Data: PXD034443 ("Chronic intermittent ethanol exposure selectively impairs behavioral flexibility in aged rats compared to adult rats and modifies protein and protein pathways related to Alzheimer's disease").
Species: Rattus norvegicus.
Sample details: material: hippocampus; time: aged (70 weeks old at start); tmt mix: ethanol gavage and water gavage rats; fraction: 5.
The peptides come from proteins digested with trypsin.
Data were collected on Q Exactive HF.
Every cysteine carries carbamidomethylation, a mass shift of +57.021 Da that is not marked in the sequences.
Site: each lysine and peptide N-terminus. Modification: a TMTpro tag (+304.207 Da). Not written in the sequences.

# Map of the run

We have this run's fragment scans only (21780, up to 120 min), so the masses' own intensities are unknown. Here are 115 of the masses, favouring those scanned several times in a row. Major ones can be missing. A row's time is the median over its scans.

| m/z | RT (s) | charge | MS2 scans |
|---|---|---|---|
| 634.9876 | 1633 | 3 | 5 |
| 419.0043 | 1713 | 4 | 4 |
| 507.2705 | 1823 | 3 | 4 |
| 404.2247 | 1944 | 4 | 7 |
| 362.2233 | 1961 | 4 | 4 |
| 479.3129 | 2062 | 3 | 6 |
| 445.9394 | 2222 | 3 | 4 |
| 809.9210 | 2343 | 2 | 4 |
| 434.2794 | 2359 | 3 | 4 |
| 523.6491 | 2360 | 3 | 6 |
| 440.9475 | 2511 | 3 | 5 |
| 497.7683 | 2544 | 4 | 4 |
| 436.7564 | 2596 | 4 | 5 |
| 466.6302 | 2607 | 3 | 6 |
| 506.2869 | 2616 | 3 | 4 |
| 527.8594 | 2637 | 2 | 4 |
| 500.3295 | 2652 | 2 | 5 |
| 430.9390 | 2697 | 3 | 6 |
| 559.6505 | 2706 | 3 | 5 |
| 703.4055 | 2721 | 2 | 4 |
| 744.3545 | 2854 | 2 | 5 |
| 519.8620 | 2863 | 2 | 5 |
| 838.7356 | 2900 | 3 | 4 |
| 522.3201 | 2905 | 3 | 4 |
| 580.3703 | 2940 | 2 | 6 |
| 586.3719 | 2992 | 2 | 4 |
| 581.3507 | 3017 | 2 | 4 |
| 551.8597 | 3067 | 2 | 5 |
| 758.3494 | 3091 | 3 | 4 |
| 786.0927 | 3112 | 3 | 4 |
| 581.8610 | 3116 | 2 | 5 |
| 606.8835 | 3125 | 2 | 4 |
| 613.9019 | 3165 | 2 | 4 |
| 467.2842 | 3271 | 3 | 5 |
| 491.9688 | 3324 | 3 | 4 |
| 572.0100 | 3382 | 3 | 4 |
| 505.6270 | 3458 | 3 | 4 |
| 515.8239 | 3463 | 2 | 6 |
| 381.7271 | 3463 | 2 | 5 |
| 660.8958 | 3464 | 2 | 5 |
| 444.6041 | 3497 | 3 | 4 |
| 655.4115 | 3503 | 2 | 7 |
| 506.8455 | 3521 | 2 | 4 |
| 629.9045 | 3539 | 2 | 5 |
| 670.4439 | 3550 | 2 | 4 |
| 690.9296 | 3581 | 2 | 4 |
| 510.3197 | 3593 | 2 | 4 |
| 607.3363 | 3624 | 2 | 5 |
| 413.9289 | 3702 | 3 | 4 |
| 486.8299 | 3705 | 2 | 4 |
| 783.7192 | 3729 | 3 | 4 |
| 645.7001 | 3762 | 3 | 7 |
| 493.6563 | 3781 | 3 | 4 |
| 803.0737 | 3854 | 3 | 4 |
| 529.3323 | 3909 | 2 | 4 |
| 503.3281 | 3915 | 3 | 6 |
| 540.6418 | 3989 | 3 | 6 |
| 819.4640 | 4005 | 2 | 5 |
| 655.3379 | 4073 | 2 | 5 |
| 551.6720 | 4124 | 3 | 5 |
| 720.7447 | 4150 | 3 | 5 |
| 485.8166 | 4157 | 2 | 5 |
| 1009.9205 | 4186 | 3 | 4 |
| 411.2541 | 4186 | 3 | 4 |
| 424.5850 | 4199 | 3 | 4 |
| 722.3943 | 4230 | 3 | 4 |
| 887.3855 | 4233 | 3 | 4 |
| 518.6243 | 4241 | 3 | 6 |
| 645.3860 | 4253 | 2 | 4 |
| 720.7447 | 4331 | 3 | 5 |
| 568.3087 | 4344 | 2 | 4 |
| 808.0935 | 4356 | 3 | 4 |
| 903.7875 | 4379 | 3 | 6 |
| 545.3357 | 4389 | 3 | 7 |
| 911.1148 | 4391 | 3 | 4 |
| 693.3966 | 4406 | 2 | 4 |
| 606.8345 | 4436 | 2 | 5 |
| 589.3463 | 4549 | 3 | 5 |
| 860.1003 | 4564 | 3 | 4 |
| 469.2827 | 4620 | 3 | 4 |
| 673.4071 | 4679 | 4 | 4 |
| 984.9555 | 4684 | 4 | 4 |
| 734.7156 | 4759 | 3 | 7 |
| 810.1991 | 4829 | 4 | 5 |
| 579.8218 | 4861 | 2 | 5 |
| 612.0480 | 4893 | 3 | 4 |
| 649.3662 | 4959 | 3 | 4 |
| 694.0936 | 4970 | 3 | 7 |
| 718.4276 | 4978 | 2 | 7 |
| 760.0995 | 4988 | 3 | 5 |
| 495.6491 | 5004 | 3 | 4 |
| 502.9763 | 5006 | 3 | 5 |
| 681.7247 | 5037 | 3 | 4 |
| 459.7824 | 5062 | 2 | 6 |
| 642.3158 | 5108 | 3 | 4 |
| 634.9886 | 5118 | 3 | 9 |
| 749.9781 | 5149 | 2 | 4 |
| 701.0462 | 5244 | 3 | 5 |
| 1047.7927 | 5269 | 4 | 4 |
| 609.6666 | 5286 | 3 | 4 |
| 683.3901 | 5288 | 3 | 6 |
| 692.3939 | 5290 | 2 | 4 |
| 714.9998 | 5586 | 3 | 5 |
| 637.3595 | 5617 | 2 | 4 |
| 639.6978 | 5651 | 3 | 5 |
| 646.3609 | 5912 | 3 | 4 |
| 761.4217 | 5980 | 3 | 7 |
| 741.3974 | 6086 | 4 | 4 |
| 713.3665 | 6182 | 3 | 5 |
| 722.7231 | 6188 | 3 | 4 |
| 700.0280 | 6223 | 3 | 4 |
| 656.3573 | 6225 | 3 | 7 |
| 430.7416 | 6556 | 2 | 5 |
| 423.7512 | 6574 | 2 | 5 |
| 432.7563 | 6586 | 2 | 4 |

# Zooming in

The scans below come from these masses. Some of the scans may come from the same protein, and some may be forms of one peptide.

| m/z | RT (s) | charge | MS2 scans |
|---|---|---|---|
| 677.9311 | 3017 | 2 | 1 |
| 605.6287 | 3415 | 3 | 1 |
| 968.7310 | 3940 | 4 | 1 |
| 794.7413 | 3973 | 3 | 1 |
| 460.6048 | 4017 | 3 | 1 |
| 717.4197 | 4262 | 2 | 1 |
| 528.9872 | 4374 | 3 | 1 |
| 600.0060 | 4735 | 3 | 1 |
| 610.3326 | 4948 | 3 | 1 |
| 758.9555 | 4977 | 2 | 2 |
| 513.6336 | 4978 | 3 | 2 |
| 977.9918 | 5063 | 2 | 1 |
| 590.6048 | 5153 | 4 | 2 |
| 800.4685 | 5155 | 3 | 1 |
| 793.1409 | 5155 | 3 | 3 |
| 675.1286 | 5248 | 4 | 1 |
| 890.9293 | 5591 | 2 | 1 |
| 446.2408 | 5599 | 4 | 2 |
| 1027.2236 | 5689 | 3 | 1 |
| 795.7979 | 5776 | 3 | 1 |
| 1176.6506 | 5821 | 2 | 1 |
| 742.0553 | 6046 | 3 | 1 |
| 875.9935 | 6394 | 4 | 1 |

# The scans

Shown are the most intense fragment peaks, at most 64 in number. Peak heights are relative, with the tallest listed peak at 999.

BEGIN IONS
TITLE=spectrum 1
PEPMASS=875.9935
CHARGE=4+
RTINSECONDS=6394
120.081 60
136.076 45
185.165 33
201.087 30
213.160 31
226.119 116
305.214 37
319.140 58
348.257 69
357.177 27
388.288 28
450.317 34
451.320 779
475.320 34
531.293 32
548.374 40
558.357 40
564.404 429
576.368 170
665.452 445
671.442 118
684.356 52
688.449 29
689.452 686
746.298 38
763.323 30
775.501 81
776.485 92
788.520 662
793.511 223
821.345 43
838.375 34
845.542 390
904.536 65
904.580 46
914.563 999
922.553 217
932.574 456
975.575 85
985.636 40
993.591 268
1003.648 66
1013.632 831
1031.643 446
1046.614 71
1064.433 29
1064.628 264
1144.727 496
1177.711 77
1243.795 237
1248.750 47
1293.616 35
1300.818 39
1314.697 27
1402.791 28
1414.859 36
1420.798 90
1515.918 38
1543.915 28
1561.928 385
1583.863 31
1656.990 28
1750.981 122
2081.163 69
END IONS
Top candidate: GLTIVGSVIVGNFLENYGDALAAEQTIK
Certainty: 99%
Alternative assignments: none found
Identified fragments: 120.081 = imm. F, 136.076 = imm. Y, 185.165 = internal-IV-CO, 201.087 = internal-AE, 213.160 = internal-IV, 305.214 = tag ion, 319.140 = internal-GNF, 357.177 = internal-LEN, 451.320 = y_1, 475.320 = b_2, 548.374 = a_3, 558.357 = b_3-H2O, 564.404 = y_2, 576.368 = b_3, 665.452 = y_3, 671.442 = b_4-H2O, 689.452 = b_4, 775.501 = y_4-H2O, 776.485 = y_4-NH3, 788.520 = b_5, 793.511 = y_4, 845.542 = b_6, 904.536 = y_5-H2O, 904.580 = a_7, 914.563 = b_7-H2O, 922.553 = y_5, 932.574 = b_7, 975.575 = y_6-H2O, 993.591 = y_6, 1003.648 = a_8, 1013.632 = b_8-H2O, 1031.643 = b_8, 1046.614 = y_7-H2O, 1064.628 = y_7, 1144.727 = b_9, 1177.711 = y_8, 1243.795 = b_10, 1248.750 = y_9, 1300.818 = b_11, 1402.791 = y_11-H2O, 1414.859 = b_12, 1420.798 = y_11, 1543.915 = b_13-H2O, 1561.928 = b_13, 1583.863 = y_12, 1656.990 = b_14-H2O, 1750.981 = prec++, 2081.163 = b_17

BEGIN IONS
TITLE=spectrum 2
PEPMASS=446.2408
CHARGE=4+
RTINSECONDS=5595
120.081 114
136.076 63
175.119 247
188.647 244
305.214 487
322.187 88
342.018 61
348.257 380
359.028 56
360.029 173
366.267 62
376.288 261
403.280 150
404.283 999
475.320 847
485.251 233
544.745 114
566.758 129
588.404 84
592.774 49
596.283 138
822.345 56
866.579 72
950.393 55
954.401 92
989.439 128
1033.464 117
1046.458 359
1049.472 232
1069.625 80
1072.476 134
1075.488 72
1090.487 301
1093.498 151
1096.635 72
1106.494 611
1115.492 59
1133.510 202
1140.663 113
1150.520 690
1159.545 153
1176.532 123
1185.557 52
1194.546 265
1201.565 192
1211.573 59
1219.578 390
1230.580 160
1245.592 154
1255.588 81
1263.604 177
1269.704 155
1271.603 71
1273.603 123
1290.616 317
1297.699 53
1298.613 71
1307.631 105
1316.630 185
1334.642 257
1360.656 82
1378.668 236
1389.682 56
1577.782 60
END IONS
Top candidate: VALTGLTVAEYFR and a calcium ion in place of two protons (+37.947 Da), position not fixed by the fragments
Certainty: 90%
Alternative assignments: none found
Identified fragments: 120.081 = imm. F, 136.076 = imm. Y, 175.119 = y_1, 305.214 = tag ion, 322.187 = y_2, 376.288 = a_1, 404.283 = b_1, 475.320 = b_2, 485.251 = y_3, 588.404 = b_3, 822.345 = y_6, 1075.488 = y_9-H2O, 1093.498 = y_9, 1176.532 = y_10-H2O, 1194.546 = y_10, 1269.704 = a_10, 1290.616 = y_11-NH3, 1297.699 = b_10, 1307.631 = y_11, 1360.656 = y_12-H2O, 1378.668 = y_12

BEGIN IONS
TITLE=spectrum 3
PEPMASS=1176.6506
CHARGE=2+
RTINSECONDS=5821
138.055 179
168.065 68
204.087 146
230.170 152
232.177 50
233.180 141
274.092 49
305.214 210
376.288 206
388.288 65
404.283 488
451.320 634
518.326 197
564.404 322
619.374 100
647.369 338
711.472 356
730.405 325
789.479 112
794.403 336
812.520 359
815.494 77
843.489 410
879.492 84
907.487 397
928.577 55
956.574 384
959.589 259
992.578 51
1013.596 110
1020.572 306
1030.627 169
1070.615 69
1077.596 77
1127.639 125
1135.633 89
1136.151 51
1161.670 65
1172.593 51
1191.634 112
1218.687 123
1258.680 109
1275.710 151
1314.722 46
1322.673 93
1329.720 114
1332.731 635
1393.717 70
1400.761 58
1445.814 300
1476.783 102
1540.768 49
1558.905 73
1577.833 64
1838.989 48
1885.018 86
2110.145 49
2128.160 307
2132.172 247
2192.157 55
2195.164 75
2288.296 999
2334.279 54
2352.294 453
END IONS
Top candidate: VNEM[+15.9949]IIGGGMAFTFLK
Certainty: 99%
Alternative assignments: none found
Identified fragments: 305.214 = tag ion, 376.288 = a_1, 404.283 = b_1, 451.320 = y_1, 518.326 = b_2, 564.404 = y_2, 619.374 = a_3, 647.369 = b_3, 711.472 = y_3, 730.405 = b_4-CH4SO, 794.403 = b_4, 812.520 = y_4, 843.489 = b_5-CH4SO, 879.492 = a_5, 907.487 = b_5, 956.574 = b_6-CH4SO, 959.589 = y_5, 992.578 = a_6, 1013.596 = y_6-NH3, 1020.572 = b_6, 1030.627 = y_6, 1070.615 = b_8-CH4SO, 1077.596 = b_7, 1127.639 = b_9-CH4SO, 1161.670 = y_7, 1191.634 = b_9, 1218.687 = y_8, 1258.680 = y_9-NH3, 1275.710 = y_9, 1314.722 = y_10-H2O, 1322.673 = b_10, 1329.720 = b_11-CH4SO, 1332.731 = y_10, 1393.717 = b_11, 1445.814 = y_11, 1476.783 = b_12-CH4SO, 1558.905 = y_12, 1577.833 = b_13-CH4SO, 1885.018 = y_15-CH4SO, 2352.294 = prec

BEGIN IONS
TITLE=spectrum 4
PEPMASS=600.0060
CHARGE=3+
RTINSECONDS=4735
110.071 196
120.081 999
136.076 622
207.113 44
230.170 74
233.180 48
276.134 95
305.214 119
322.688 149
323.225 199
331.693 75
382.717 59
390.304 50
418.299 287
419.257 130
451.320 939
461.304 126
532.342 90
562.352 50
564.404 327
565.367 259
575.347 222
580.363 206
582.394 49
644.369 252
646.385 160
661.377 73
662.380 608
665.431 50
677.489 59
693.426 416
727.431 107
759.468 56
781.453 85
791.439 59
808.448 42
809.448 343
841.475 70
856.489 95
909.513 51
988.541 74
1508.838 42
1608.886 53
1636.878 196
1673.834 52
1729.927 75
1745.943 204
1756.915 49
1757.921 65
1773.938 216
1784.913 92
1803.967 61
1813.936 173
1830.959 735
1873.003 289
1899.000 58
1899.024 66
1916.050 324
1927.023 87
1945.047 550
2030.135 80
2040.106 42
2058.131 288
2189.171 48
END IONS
Top candidate: IFQYTNFEK
Certainty: 99%
Alternative assignments: none found
Identified fragments: 120.081 = imm. F, 136.076 = imm. Y, 305.214 = tag ion, 390.304 = a_1, 418.299 = b_1, 451.320 = y_1, 562.352 = y_2-H2O, 565.367 = b_2, 580.363 = y_2, 665.431 = a_3, 693.426 = b_3, 727.431 = y_3, 841.475 = y_4, 856.489 = b_4

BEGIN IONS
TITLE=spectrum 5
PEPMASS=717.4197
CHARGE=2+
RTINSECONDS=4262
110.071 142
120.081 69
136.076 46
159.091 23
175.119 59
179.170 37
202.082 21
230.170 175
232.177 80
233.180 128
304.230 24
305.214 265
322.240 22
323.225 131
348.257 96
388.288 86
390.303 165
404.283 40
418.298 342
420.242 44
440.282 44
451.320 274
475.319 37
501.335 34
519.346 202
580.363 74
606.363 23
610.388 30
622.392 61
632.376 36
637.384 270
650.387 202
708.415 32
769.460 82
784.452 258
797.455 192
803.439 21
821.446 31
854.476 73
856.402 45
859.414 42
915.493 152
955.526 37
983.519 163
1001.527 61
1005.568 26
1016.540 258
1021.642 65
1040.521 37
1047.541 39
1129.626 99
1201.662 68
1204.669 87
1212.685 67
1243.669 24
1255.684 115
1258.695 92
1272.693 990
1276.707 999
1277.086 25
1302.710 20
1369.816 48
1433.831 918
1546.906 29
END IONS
Top candidate: LTMFGEK
Certainty: 99%
Alternative assignments: none found
Identified fragments: 120.081 = imm. F, 305.214 = tag ion, 390.303 = a_1, 418.298 = b_1, 451.320 = y_1, 501.335 = b_2-H2O, 519.346 = b_2, 580.363 = y_2, 622.392 = a_3, 632.376 = b_3-H2O, 637.384 = y_3, 650.387 = b_3, 708.415 = prec-H2O++, 769.460 = a_4, 784.452 = y_4, 797.455 = b_4, 854.476 = b_5, 915.493 = y_5, 955.526 = a_6, 983.519 = b_6, 1016.540 = y_6, 1433.831 = prec

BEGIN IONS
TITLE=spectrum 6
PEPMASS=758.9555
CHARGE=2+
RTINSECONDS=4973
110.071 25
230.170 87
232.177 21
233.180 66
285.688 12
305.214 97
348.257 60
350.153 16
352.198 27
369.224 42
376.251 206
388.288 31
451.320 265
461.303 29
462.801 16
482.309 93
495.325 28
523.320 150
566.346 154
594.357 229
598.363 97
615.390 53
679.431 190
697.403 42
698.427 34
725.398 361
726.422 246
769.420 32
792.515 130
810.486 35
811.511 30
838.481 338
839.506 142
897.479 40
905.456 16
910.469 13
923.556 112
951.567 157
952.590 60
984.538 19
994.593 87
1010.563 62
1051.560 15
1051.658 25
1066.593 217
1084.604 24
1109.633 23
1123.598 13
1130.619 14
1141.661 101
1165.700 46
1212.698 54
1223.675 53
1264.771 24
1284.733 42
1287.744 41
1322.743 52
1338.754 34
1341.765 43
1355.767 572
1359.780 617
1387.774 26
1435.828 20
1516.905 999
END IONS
Top candidate: AFAMIIDK
Certainty: 99%
Alternative assignments: none found
Identified fragments: 305.214 = tag ion, 348.257 = a_1, 350.153 = internal-FAM, 376.251 = b_1, 451.320 = y_1, 495.325 = a_2, 523.320 = b_2, 566.346 = y_2, 594.357 = b_3, 679.431 = y_3, 697.403 = a_4, 725.398 = b_4, 792.515 = y_4, 810.486 = a_5, 838.481 = b_5, 923.556 = y_5, 951.567 = b_6, 994.593 = y_6, 1066.593 = b_7, 1141.661 = y_7, 1516.905 = prec
Probable co-eluting peptide: VGHQLIVNVLQATDLPPR/3 at m/z 758.78, with 369.224 = y_3, 461.303 = b_2, 482.309 = y_4, 598.363 = b_3, 726.422 = b_4, 769.420 = y_7, 839.506 = b_5, 897.479 = y_8, 952.590 = b_6, 1010.563 = y_9, 1051.658 = b_7, 1109.633 = y_10, 1165.700 = b_8, 1223.675 = y_11, 1264.771 = b_9, 1322.743 = y_12, 1435.828 = y_13

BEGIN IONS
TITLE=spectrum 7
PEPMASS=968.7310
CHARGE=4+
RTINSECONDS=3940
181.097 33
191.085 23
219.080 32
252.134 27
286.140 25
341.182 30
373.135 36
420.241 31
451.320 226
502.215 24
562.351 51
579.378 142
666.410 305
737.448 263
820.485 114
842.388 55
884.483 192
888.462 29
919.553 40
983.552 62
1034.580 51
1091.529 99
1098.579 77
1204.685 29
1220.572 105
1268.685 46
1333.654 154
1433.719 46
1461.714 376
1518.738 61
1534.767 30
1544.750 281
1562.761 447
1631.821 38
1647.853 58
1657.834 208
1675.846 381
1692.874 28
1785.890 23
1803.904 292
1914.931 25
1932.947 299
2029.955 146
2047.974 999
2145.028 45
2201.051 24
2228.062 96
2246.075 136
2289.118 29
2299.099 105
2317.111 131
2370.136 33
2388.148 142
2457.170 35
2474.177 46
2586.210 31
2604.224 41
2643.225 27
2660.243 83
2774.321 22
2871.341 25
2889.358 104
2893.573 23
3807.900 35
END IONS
Top candidate: DRPSESDELQTIQEDPTAASEGLDVM[+15.9949]ASQK
Certainty: 99%
Alternative assignments: none found
Identified fragments: 191.085 = internal-M[+15.9949]A-CO, 219.080 = internal-M[+15.9949]A, 286.140 = internal-GLD, 341.182 = internal-PTAA, 373.135 = internal-QED, 420.241 = b_1, 451.320 = y_1, 562.351 = y_2-NH3, 579.378 = y_2, 666.410 = y_3, 737.448 = y_4, 820.485 = y_5-CH4SO, 884.483 = y_5, 919.553 = y_6-CH4SO, 983.552 = y_6, 1034.580 = y_7-CH4SO, 1091.529 = b_7, 1098.579 = y_7, 1204.685 = y_9-CH4SO, 1220.572 = b_8, 1268.685 = y_9, 1333.654 = b_9, 1433.719 = a_10, 1461.714 = b_10, 1534.767 = a_11, 1544.750 = b_11-H2O, 1562.761 = b_11, 1647.853 = a_12, 1657.834 = b_12-H2O, 1675.846 = b_12, 1785.890 = b_13-H2O, 1803.904 = b_13, 1914.931 = b_14-H2O, 1932.947 = b_14, 2029.955 = b_15-H2O, 2047.974 = b_15, 2145.028 = b_16, 2228.062 = b_17-H2O, 2246.075 = b_17, 2289.118 = a_18, 2299.099 = b_18-H2O, 2317.111 = b_18, 2370.136 = b_19-H2O, 2388.148 = b_19, 2457.170 = b_20-H2O, 2586.210 = b_21-H2O, 2604.224 = b_21, 2643.225 = b_22-H2O, 2774.321 = b_23, 2871.341 = b_24-H2O, 2889.358 = b_24

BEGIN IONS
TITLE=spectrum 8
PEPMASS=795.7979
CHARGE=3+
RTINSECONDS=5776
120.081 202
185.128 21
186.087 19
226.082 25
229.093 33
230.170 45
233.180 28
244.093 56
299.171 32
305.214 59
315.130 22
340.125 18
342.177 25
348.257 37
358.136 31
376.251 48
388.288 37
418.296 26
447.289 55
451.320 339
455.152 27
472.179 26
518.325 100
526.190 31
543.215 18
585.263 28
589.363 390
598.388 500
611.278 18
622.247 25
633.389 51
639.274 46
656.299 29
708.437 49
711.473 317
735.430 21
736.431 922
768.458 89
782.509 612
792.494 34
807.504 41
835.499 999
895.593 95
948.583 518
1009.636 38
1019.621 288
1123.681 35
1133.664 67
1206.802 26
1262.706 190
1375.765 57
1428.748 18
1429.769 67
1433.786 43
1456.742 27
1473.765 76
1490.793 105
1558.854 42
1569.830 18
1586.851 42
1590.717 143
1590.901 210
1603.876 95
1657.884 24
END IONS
Top candidate: AAAAFVLANENNIALFK
Certainty: 99%
Alternative assignments: none found
Identified fragments: 120.081 = imm. F, 185.128 = internal-LA, 186.087 = internal-AN, 226.082 = internal-NE-H2O, 229.093 = internal-NN, 244.093 = internal-NE, 299.171 = internal-LAN, 305.214 = tag ion, 315.130 = internal-ANE, 340.125 = internal-NEN-H2O, 342.177 = internal-NNI, 348.257 = a_1, 358.136 = internal-NEN, 376.251 = b_1, 447.289 = b_2, 451.320 = y_1, 472.179 = internal-NENN, 518.325 = b_3, 589.363 = b_4, 598.388 = y_2, 708.437 = a_5, 711.473 = y_3, 736.431 = b_5, 782.509 = y_4, 807.504 = a_6, 835.499 = b_6, 895.593 = y_5, 948.583 = b_7, 1009.636 = y_6, 1019.621 = b_8, 1123.681 = y_7, 1133.664 = b_9, 1262.706 = b_10, 1473.765 = b_12-NH3, 1490.793 = b_12, 1586.851 = b_13-NH3, 1603.876 = b_13, 1657.884 = b_14-NH3

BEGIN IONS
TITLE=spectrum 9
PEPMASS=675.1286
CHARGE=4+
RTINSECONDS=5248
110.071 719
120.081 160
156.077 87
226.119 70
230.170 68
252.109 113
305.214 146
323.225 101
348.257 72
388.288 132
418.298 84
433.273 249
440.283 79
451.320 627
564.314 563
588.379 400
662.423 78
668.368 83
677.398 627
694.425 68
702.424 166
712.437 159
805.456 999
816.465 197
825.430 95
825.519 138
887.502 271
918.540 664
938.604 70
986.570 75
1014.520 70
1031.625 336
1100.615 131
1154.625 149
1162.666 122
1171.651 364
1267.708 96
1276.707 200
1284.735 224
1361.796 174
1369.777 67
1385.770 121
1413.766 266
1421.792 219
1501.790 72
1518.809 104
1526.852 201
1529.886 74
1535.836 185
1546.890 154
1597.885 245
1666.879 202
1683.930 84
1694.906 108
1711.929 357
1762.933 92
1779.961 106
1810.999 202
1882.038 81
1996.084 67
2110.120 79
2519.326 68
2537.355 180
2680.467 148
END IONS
Top candidate: QMLQLLMNHLANVANNHK
Certainty: 99%
Alternative assignments: none found
Identified fragments: 110.071 = imm. H, 252.109 = internal-NH, 305.214 = tag ion, 433.273 = b_1, 451.320 = y_1, 564.314 = b_2, 588.379 = y_2, 677.398 = b_3, 702.424 = y_3, 805.456 = b_4, 816.465 = y_4, 825.430 = y_12-NH3++, 887.502 = y_5, 918.540 = b_5, 986.570 = y_6, 1031.625 = b_6, 1100.615 = y_7, 1154.625 = y_8-NH3, 1162.666 = b_7, 1171.651 = y_8, 1267.708 = y_9-NH3, 1276.707 = b_8, 1284.735 = y_9, 1385.770 = a_9, 1413.766 = b_9, 1421.792 = y_10, 1518.809 = y_11-NH3, 1526.852 = b_10, 1535.836 = y_11, 1597.885 = b_11, 1666.879 = y_12, 1683.930 = a_12, 1694.906 = b_12-NH3, 1711.929 = b_12, 1762.933 = y_13-NH3, 1779.961 = y_13, 1810.999 = b_13, 1882.038 = b_14, 1996.084 = b_15, 2110.120 = b_16

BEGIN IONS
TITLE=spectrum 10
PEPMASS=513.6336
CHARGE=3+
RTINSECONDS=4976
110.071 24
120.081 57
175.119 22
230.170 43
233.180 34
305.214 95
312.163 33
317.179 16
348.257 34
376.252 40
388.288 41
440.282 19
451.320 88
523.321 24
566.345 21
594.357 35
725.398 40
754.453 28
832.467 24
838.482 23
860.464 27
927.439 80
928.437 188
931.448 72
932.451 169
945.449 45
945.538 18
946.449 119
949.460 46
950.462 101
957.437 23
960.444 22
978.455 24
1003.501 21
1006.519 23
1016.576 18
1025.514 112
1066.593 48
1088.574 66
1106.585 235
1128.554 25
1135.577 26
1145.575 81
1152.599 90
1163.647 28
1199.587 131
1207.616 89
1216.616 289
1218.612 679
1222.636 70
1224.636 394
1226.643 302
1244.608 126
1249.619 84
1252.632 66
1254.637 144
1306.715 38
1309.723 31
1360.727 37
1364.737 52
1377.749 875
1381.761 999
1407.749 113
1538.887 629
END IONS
Top candidate: AFAMIIDK plus a sodium ion in place of a proton (+21.982 Da), site not determined
Certainty: 40%
Alternative assignments: none of these (60%)
Identified fragments: 120.081 = imm. F, 305.214 = tag ion, 348.257 = a_1, 376.252 = b_1, 451.320 = y_1, 523.321 = b_2, 594.357 = b_3, 725.398 = b_4, 838.482 = b_5, 945.538 = y_5, 1016.576 = y_6, 1088.574 = b_7, 1163.647 = y_7, 1538.887 = prec

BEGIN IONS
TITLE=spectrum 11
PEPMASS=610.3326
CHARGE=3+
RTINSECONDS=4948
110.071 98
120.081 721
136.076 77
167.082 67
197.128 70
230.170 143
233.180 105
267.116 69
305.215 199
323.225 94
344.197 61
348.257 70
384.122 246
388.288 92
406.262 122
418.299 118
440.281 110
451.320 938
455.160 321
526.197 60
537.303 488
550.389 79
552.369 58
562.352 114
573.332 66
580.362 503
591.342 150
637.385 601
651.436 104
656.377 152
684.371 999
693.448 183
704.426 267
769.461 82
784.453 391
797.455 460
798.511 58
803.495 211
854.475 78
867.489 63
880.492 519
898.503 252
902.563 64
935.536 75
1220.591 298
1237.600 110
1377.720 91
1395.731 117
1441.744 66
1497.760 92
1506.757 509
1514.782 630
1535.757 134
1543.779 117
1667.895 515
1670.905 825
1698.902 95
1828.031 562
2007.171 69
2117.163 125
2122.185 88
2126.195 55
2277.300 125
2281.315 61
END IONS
Relative to scan 5, the neutral mass is about 395.15 Da heavier. Recurring here: that scan's y_1, y_2, y_3 and y_4.
Top candidate: TMFLTM[+15.9949]FGEK
Certainty: 99%
Alternative assignments: none found
Identified fragments: 120.081 = imm. F, 305.215 = tag ion, 406.262 = b_1, 451.320 = y_1, 537.303 = b_2, 562.352 = y_2-H2O, 580.362 = y_2, 637.385 = y_3, 656.377 = a_3, 684.371 = b_3, 769.461 = a_4, 784.453 = y_4, 797.455 = b_4, 867.489 = y_5-CH4SO, 880.492 = b_5-H2O, 898.503 = b_5

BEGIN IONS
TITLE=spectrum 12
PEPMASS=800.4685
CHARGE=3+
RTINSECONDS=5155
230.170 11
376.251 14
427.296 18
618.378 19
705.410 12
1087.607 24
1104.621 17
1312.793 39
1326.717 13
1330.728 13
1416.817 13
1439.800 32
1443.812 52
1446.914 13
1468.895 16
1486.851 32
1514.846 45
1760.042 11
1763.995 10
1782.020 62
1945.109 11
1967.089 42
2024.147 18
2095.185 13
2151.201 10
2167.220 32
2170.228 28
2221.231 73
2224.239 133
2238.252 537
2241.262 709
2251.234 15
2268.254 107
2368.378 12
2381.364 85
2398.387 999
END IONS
Top candidate: none found

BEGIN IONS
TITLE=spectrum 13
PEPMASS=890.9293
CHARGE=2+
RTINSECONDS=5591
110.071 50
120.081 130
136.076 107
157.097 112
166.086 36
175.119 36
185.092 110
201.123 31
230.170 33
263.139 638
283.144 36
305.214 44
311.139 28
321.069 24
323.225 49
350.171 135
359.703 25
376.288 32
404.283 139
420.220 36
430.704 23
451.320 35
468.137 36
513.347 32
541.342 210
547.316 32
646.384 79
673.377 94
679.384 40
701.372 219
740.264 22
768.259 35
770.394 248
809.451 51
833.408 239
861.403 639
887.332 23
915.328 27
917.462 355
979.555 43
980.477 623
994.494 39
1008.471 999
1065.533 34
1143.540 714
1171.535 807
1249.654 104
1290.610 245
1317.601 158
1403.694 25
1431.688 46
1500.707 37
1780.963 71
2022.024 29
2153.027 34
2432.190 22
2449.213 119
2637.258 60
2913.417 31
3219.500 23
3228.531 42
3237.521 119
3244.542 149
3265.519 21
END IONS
Top candidate: VHCCFYFISPF
Certainty: 99%
Alternative assignments: none found
Identified fragments: 110.071 = imm. H, 120.081 = imm. F, 136.076 = imm. Y, 157.097 = internal-SP-CO, 166.086 = y_1, 185.092 = internal-SP, 201.123 = internal-IS, 263.139 = y_2, 283.144 = internal-FY-CO, 305.214 = tag ion, 311.139 = internal-FY, 321.069 = internal-CC, 350.171 = y_3, 376.288 = a_1, 404.283 = b_1, 468.137 = internal-CCF, 513.347 = a_2, 541.342 = b_2, 673.377 = a_3, 701.372 = b_3, 833.408 = a_4, 861.403 = b_4, 980.477 = a_5, 1008.471 = b_5, 1143.540 = a_6, 1171.535 = b_6, 1403.694 = a_8, 1431.688 = b_8, 1500.707 = b_9-H2O

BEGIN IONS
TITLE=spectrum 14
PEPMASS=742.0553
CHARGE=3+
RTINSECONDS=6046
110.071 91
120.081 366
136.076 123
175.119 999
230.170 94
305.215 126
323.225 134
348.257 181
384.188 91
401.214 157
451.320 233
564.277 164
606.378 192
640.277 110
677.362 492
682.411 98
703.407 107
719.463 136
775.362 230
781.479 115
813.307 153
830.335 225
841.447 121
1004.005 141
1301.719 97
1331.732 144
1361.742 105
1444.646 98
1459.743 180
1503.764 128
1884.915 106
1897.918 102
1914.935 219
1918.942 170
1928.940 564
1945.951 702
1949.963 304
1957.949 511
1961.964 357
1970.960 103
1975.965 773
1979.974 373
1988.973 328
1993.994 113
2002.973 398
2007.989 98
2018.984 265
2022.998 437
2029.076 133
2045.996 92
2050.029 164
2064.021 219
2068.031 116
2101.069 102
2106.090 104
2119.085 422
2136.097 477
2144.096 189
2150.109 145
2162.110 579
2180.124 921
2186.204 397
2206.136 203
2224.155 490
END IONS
Top candidate: STLINSLFLTDLYPER with a calcium ion in place of two protons (+37.947 Da); the site is not settled
Certainty: 40%
Alternative assignments: none of these (60%)
Identified fragments: 120.081 = imm. F, 136.076 = imm. Y, 175.119 = y_1, 305.215 = tag ion, 384.188 = y_3-NH3, 401.214 = y_3, 564.277 = y_4, 606.378 = b_3, 677.362 = y_5, 719.463 = b_4, 813.307 = y_6-NH3, 830.335 = y_6, 2050.029 = b_15, 2224.155 = prec

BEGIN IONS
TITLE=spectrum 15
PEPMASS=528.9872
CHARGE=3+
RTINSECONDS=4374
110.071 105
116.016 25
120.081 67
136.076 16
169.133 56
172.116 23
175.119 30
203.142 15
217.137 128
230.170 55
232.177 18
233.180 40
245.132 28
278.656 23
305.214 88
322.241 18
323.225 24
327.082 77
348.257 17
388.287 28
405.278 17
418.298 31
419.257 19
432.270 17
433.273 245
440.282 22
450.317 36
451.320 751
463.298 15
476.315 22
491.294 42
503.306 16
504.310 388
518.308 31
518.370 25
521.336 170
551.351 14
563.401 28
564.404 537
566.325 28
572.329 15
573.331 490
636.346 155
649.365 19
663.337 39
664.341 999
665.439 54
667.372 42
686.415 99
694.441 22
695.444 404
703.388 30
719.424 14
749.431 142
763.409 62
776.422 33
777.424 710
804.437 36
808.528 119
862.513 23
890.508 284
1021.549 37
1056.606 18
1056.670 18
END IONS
Top candidate: QACILMIK
Certainty: 99%
Alternative assignments: none found
Identified fragments: 217.137 = internal-LM-CO, 245.132 = internal-LM, 305.214 = tag ion, 405.278 = a_1, 433.273 = b_1, 451.320 = y_1, 476.315 = a_2, 504.310 = b_2, 564.404 = y_2, 636.346 = a_3, 664.341 = b_3, 695.444 = y_3, 749.431 = a_4, 777.424 = b_4, 808.528 = y_4, 862.513 = a_5, 890.508 = b_5, 1021.549 = b_6

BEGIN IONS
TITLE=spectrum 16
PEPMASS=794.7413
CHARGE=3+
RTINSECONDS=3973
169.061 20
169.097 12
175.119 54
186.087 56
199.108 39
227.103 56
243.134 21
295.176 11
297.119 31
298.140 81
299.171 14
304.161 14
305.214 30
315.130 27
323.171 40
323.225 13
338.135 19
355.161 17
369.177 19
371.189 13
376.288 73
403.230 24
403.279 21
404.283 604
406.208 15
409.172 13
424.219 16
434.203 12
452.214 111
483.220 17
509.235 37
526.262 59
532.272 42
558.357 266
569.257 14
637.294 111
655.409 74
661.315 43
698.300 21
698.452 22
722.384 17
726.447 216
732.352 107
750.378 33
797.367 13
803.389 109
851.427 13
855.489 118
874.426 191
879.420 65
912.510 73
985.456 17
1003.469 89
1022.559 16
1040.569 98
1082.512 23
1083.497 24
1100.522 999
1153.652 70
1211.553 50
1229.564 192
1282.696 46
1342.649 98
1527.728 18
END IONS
Top candidate: VPGPAEGQLEPEAAAEEVER
Certainty: 99%
Alternative assignments: none found
Identified fragments: 169.097 = internal-PA, 175.119 = y_1, 186.087 = internal-GQ, 199.108 = internal-EP-CO, 227.103 = internal-EP, 243.134 = internal-LE, 297.119 = internal-EGQ-H2O, 298.140 = internal-PAE, 299.171 = internal-GQL, 304.161 = y_2, 305.214 = tag ion, 315.130 = internal-EGQ, 323.171 = internal-PGPA, 355.161 = internal-GPAE, 369.177 = internal-PEAA, 376.288 = a_1, 403.230 = y_3, 404.283 = b_1, 452.214 = internal-PGPAE, 483.220 = internal-PAEGQ, 509.235 = internal-PGPAEG, 532.272 = y_4, 558.357 = b_3, 569.257 = internal-PEAAAE, 655.409 = b_4, 661.315 = y_5, 698.452 = a_5, 726.447 = b_5, 732.352 = y_6, 803.389 = y_7, 855.489 = b_6, 874.426 = y_8, 912.510 = b_7, 985.456 = y_9-H2O, 1003.469 = y_9, 1022.559 = b_8-H2O, 1040.569 = b_8, 1082.512 = y_10-H2O, 1083.497 = y_10-NH3, 1100.522 = y_10, 1153.652 = b_9, 1211.553 = y_11-H2O, 1229.564 = y_11, 1282.696 = b_10, 1342.649 = y_12, 1527.728 = y_14

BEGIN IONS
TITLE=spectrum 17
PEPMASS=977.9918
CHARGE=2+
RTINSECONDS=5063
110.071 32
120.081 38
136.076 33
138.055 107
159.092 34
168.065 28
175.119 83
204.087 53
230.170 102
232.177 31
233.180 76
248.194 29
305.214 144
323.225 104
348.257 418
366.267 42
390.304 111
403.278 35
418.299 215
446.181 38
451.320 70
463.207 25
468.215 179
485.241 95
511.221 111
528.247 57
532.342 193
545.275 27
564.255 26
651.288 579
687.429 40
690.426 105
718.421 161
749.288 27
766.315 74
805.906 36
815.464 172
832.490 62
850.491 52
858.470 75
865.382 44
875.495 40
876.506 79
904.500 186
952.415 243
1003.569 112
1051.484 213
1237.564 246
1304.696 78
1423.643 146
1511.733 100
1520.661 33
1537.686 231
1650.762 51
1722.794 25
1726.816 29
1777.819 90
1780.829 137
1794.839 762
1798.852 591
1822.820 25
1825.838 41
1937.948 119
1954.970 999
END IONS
Top candidate: LNWWVSVDSTCQR
Certainty: 99%
Alternative assignments: none found
Identified fragments: 159.092 = imm. W, 175.119 = y_1, 305.214 = tag ion, 390.304 = a_1, 418.299 = b_1, 446.181 = y_3-NH3, 463.207 = y_3, 532.342 = b_2, 564.255 = y_4, 651.288 = y_5, 690.426 = a_3, 718.421 = b_3, 749.288 = y_6-NH3, 766.315 = y_6, 865.382 = y_7, 876.506 = a_4, 904.500 = b_4, 952.415 = y_8, 1003.569 = b_5, 1051.484 = y_9, 1237.564 = y_10, 1304.696 = b_8, 1423.643 = y_11, 1520.661 = y_12-NH3, 1537.686 = y_12, 1954.970 = prec

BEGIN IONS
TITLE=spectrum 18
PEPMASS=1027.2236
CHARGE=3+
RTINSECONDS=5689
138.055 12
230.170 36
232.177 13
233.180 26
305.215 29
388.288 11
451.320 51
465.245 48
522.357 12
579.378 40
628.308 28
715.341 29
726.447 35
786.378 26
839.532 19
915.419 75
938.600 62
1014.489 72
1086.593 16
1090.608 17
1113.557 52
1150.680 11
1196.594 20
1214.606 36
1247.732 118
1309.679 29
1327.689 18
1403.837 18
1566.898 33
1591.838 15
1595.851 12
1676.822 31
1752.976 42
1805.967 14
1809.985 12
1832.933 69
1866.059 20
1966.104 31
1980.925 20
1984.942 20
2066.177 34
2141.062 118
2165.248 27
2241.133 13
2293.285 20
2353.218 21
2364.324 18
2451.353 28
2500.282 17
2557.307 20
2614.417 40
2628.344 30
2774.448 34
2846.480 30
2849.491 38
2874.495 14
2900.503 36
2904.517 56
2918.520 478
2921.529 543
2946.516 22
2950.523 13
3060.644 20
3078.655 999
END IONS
Top candidate: CYSAEVVTLWYRPPDVLFGAK
Certainty: 99%
Alternative assignments: none found
Identified fragments: 305.215 = tag ion, 451.320 = y_1, 465.245 = b_1, 522.357 = y_2, 579.378 = y_3, 628.308 = b_2, 715.341 = b_3, 726.447 = y_4, 786.378 = b_4, 839.532 = y_5, 915.419 = b_5, 938.600 = y_6, 1014.489 = b_6, 1113.557 = b_7, 1150.680 = y_8, 1196.594 = b_8-H2O, 1214.606 = b_8, 1247.732 = y_9, 1309.679 = b_9-H2O, 1327.689 = b_9, 1403.837 = y_10, 1566.898 = y_11, 1676.822 = b_11, 1752.976 = y_12, 1832.933 = b_12, 1866.059 = y_13, 2066.177 = y_15, 2165.248 = y_16, 2241.133 = b_16

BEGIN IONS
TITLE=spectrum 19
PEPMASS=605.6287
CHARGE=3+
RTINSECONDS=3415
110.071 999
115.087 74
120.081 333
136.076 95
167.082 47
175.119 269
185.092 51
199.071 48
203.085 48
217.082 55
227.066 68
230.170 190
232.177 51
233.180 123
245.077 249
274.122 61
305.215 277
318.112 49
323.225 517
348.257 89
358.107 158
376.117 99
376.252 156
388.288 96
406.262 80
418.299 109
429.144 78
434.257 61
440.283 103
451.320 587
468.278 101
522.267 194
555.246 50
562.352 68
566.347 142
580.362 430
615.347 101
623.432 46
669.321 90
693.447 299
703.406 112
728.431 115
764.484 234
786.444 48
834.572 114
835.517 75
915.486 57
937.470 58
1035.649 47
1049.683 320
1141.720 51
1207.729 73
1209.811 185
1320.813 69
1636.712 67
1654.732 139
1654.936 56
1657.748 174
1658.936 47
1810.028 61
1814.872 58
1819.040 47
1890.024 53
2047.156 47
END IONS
Top candidate: LDDDDEGVPSSALR and a sodium ion in place of a proton (+21.982 Da), position not fixed by the fragments
Certainty: 40%
Alternative assignments: none of these (60%)
Identified fragments: 175.119 = y_1, 305.215 = tag ion, 418.299 = b_1, 786.444 = y_8, 937.470 = y_9, 1814.872 = prec

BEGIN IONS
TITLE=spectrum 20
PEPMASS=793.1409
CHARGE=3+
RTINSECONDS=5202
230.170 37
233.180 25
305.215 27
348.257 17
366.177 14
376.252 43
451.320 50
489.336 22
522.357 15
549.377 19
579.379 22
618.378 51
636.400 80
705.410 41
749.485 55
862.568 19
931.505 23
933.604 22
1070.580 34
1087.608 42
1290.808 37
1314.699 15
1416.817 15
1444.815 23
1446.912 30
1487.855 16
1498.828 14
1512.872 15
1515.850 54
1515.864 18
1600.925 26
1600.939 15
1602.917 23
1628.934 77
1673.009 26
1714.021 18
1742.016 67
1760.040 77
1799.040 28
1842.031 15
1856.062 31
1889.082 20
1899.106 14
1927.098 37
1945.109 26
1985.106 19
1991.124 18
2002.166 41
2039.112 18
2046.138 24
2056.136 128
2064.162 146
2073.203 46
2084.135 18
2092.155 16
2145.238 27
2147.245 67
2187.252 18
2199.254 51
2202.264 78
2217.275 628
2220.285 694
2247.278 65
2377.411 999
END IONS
Top candidate: ALESPERPFLAILGGAK
Certainty: 99%
Alternative assignments: none found
Identified fragments: 305.215 = tag ion, 348.257 = a_1, 376.252 = b_1, 451.320 = y_1, 489.336 = b_2, 522.357 = y_2, 579.379 = y_3, 618.378 = b_3, 636.400 = y_4, 705.410 = b_4, 749.485 = y_5, 862.568 = y_6, 931.505 = b_6, 933.604 = y_7, 1070.580 = b_7-NH3, 1087.608 = b_7, 1290.808 = y_10, 1314.699 = b_9-NH3, 1416.817 = a_10, 1444.815 = b_10, 1446.912 = y_11, 1487.855 = a_11, 1498.828 = b_11-NH3, 1515.850 = b_11, 1600.939 = a_12, 1628.934 = b_12, 1673.009 = y_13, 1714.021 = a_13, 1742.016 = b_13, 1760.040 = y_14, 1799.040 = b_14, 1856.062 = b_15, 1889.082 = y_15, 1899.106 = a_16, 1927.098 = b_16, 2002.166 = y_16, 2377.411 = prec

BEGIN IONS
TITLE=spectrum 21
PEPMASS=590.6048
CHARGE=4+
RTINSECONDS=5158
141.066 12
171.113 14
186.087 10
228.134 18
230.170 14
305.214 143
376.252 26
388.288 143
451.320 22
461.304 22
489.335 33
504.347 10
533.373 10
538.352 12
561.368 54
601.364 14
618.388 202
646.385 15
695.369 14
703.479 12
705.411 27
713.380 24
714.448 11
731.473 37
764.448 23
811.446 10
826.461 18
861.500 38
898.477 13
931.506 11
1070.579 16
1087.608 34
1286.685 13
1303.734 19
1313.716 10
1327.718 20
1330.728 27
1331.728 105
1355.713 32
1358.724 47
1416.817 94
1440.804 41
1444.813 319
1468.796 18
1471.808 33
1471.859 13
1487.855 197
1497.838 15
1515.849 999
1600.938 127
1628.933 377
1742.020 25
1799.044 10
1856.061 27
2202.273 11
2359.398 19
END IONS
Top candidate: unidentified

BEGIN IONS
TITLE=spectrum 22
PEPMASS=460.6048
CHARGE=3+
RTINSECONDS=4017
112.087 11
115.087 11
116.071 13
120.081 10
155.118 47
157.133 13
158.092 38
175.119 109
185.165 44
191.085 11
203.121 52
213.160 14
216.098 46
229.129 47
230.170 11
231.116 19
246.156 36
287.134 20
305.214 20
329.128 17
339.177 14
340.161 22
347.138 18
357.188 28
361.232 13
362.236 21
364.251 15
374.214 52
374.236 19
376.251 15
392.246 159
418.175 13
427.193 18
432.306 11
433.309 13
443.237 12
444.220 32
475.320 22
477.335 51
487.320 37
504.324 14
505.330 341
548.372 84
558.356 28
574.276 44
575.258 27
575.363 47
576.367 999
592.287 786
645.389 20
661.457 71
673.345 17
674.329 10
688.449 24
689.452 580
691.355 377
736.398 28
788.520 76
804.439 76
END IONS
Top candidate: SLALVMSQAR
Certainty: 99%
Alternative assignments: none found
Identified fragments: 112.087 = imm. R-NH3, 158.092 = y_1-NH3, 175.119 = y_1, 185.165 = internal-LV-CO, 203.121 = internal-VM-CO, 213.160 = internal-LV, 216.098 = internal-SQ, 229.129 = y_2-NH3, 231.116 = internal-VM, 246.156 = y_2, 287.134 = internal-SQA, 305.214 = tag ion, 329.128 = internal-MSQ-H2O, 347.138 = internal-MSQ, 357.188 = y_3-NH3, 364.251 = a_1, 374.214 = y_3, 392.246 = b_1, 418.175 = internal-MSQA, 443.237 = y_4-H2O, 444.220 = y_4-NH3, 477.335 = a_2, 487.320 = b_2-H2O, 505.330 = b_2, 548.372 = a_3, 558.356 = b_3-H2O, 574.276 = y_5-H2O, 575.258 = y_5-NH3, 576.367 = b_3, 592.287 = y_5, 661.457 = a_4, 673.345 = y_6-H2O, 674.329 = y_6-NH3, 689.452 = b_4, 691.355 = y_6, 788.520 = b_5, 804.439 = y_7

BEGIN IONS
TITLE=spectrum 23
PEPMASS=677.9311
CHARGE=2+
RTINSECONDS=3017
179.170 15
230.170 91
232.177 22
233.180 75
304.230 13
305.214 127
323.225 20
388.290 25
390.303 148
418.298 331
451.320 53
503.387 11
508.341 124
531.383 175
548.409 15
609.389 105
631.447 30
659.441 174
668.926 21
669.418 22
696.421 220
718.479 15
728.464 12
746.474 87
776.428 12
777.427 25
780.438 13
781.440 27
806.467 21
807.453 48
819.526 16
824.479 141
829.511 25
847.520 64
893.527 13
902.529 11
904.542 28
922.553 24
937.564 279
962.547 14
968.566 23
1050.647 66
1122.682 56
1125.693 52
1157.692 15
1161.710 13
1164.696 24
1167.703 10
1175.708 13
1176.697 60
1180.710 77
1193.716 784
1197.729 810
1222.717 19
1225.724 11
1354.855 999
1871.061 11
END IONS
Top candidate: LLGASGTK
Certainty: 35%
Alternative assignments: none of these (65%)
Identified fragments: 305.214 = tag ion, 390.303 = a_1, 418.298 = b_1, 451.320 = y_1, 503.387 = a_2, 531.383 = b_2, 609.389 = y_3, 631.447 = a_4, 659.441 = b_4, 668.926 = prec-H2O++, 669.418 = prec-NH3++, 696.421 = y_4, 718.479 = a_5, 728.464 = b_5-H2O, 746.474 = b_5, 806.467 = y_6-H2O, 807.453 = y_6-NH3, 824.479 = y_6, 904.542 = b_7, 937.564 = y_7, 1354.855 = prec

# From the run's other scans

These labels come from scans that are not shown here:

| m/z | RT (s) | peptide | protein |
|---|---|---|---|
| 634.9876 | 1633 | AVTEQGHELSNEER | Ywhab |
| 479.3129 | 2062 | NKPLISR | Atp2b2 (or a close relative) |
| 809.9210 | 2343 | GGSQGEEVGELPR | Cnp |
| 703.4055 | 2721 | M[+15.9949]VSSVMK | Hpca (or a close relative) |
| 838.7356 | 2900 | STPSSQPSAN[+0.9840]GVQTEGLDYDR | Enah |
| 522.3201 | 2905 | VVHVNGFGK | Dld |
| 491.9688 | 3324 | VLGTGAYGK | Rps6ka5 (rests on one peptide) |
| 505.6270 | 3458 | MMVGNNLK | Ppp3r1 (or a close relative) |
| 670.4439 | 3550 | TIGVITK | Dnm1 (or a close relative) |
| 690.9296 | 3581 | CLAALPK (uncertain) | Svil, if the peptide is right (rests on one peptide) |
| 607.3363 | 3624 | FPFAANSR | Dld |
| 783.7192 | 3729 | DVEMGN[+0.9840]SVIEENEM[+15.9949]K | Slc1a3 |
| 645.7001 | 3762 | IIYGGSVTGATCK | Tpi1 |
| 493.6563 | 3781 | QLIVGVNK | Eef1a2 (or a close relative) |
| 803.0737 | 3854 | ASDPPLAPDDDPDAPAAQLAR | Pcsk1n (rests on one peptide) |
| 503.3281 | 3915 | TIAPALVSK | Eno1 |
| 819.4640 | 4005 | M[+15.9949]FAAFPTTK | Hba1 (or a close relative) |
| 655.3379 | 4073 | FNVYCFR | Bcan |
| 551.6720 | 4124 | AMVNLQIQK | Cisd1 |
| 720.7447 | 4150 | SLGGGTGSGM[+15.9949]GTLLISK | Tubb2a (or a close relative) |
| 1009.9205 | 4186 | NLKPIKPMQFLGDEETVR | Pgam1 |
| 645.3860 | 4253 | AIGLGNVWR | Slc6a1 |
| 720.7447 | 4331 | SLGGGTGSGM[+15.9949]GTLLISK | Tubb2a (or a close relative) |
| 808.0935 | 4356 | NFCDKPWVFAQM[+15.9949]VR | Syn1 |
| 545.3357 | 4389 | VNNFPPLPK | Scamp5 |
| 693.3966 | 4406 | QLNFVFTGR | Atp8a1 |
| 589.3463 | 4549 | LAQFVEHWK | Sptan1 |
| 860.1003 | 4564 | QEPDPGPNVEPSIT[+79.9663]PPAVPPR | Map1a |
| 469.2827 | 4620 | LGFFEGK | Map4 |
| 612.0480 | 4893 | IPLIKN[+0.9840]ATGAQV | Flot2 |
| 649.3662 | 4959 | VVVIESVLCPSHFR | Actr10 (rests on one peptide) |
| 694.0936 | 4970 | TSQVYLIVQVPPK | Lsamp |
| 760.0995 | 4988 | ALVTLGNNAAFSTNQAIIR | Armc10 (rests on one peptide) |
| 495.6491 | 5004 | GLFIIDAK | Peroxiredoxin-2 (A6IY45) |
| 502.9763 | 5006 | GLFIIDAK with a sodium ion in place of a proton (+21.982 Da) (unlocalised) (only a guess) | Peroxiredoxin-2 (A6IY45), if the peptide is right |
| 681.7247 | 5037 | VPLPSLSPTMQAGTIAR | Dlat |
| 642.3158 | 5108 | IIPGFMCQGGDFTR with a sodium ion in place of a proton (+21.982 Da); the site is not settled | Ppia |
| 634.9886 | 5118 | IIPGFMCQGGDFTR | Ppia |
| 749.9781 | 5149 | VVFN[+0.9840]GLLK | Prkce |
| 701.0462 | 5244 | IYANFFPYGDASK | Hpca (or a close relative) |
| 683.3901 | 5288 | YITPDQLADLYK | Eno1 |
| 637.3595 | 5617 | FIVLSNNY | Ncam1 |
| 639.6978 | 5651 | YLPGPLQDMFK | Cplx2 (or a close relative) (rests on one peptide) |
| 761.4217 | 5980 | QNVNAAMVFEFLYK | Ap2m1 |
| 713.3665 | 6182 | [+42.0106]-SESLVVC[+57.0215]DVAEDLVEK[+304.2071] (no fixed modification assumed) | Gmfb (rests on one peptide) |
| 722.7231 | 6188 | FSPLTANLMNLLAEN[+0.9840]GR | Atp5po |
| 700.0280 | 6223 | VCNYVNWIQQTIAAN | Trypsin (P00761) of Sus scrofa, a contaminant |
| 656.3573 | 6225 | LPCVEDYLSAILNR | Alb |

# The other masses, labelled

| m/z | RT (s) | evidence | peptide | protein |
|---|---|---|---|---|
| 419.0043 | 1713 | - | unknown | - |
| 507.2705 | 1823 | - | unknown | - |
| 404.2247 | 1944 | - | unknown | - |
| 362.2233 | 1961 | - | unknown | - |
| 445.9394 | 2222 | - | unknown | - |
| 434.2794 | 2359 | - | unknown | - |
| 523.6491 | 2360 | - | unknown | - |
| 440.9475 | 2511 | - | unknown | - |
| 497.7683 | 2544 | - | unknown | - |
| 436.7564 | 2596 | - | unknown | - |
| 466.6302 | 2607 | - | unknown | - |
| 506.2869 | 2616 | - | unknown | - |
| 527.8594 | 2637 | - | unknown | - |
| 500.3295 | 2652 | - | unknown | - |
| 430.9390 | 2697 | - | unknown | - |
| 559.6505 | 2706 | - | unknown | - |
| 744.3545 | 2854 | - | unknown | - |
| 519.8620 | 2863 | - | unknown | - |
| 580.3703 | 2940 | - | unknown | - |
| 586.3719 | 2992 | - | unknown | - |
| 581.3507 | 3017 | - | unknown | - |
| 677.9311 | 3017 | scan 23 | LLGASGTK (only a guess) | - |
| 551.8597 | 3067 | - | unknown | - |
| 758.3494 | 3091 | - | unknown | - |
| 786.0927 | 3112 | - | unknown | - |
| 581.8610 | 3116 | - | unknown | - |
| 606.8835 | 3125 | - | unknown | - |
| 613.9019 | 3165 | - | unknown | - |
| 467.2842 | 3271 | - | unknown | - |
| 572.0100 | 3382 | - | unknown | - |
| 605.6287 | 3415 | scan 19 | LDDDDEGVPSSALR with a sodium ion in place of a proton (+21.982 Da) (unlocalised) (only a guess) | Cdk5, if the peptide is right |
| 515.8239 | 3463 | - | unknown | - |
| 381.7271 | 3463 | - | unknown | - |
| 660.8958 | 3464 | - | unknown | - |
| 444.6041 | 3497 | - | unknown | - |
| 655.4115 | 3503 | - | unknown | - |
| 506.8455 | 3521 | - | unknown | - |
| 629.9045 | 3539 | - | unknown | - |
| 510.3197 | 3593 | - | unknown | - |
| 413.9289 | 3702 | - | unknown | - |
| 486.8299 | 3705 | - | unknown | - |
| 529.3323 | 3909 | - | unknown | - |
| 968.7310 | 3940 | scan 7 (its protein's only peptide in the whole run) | DRPSESDELQTIQEDPTAASEGLDVM[+15.9949]ASQK | Mbp (rests on one peptide) |
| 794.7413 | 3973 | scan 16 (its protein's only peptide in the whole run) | VPGPAEGQLEPEAAAEEVER | Tmem132a (rests on one peptide) |
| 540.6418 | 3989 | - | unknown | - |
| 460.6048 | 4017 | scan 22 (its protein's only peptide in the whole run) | SLALVMSQAR | Pgbd5 (rests on one peptide) |
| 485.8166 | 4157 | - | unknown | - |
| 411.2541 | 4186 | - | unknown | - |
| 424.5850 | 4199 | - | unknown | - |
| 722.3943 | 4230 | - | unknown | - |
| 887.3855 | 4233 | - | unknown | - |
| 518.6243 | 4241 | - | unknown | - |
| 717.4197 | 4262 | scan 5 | LTMFGEK | Myl12b (or a close relative) |
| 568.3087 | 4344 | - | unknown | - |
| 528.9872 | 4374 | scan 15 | QACILMIK | Myh11 |
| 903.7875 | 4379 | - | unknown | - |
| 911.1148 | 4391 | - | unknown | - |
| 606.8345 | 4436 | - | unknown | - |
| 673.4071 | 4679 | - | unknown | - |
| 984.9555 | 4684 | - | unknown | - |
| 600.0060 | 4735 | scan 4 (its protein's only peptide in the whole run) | IFQYTNFEK | Pggt1b (rests on one peptide) |
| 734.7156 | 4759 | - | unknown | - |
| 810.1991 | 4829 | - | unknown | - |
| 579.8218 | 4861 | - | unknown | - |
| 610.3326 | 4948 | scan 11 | TMFLTM[+15.9949]FGEK | Myl12b (or a close relative) |
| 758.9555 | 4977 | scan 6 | AFAMIIDK | Pcbp2 |
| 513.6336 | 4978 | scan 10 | AFAMIIDK plus a sodium ion in place of a proton (+21.982 Da), site not determined (only a guess) | Pcbp2, if the peptide is right |
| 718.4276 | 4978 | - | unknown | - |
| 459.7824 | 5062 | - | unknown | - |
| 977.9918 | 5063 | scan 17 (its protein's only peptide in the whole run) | LNWWVSVDSTCQR | Otud7b (rests on one peptide) |
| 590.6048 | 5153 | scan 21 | unknown | - |
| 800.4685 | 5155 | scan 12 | unknown | - |
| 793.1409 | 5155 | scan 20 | ALESPERPFLAILGGAK | Pgk1 |
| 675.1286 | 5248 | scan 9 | QMLQLLMNHLANVANNHK | Arhgap26 |
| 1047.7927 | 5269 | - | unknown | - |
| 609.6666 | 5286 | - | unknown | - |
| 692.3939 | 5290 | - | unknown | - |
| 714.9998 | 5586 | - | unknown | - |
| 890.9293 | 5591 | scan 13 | VHCCFYFISPF | Septin2 |
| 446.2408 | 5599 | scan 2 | VALTGLTVAEYFR + a calcium ion in place of two protons (+37.947 Da) (site open) | Atp5f1b |
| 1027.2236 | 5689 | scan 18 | CYSAEVVTLWYRPPDVLFGAK | Cdk5 |
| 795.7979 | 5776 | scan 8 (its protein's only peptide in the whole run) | AAAAFVLANENNIALFK | Ranbp6 (rests on one peptide) |
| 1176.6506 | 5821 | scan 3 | VNEM[+15.9949]IIGGGMAFTFLK | Pgk1 |
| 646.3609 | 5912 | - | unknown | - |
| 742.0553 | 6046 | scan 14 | STLINSLFLTDLYPER and a calcium ion in place of two protons (+37.947 Da), position not fixed by the fragments (only a guess) | Septin2, if the peptide is right |
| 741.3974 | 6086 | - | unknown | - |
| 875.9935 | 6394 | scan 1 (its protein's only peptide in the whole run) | GLTIVGSVIVGNFLENYGDALAAEQTIK | Slc12a6 (rests on one peptide) |
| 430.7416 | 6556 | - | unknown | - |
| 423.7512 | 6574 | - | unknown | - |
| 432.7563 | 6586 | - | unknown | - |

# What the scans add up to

- Scans 3 and 20: 2 peptides of Phosphoglycerate kinase 1 (Pgk1, P16617). These scans cover residues 200-216 and 231-246 of its 417 residues.
- Scans 5 and 11: 2 peptides of Myosin regulatory light chain 12B (Myl12b, P18666). These scans cover residues 84-93 of its 172 residues. Each could also come from a close relative.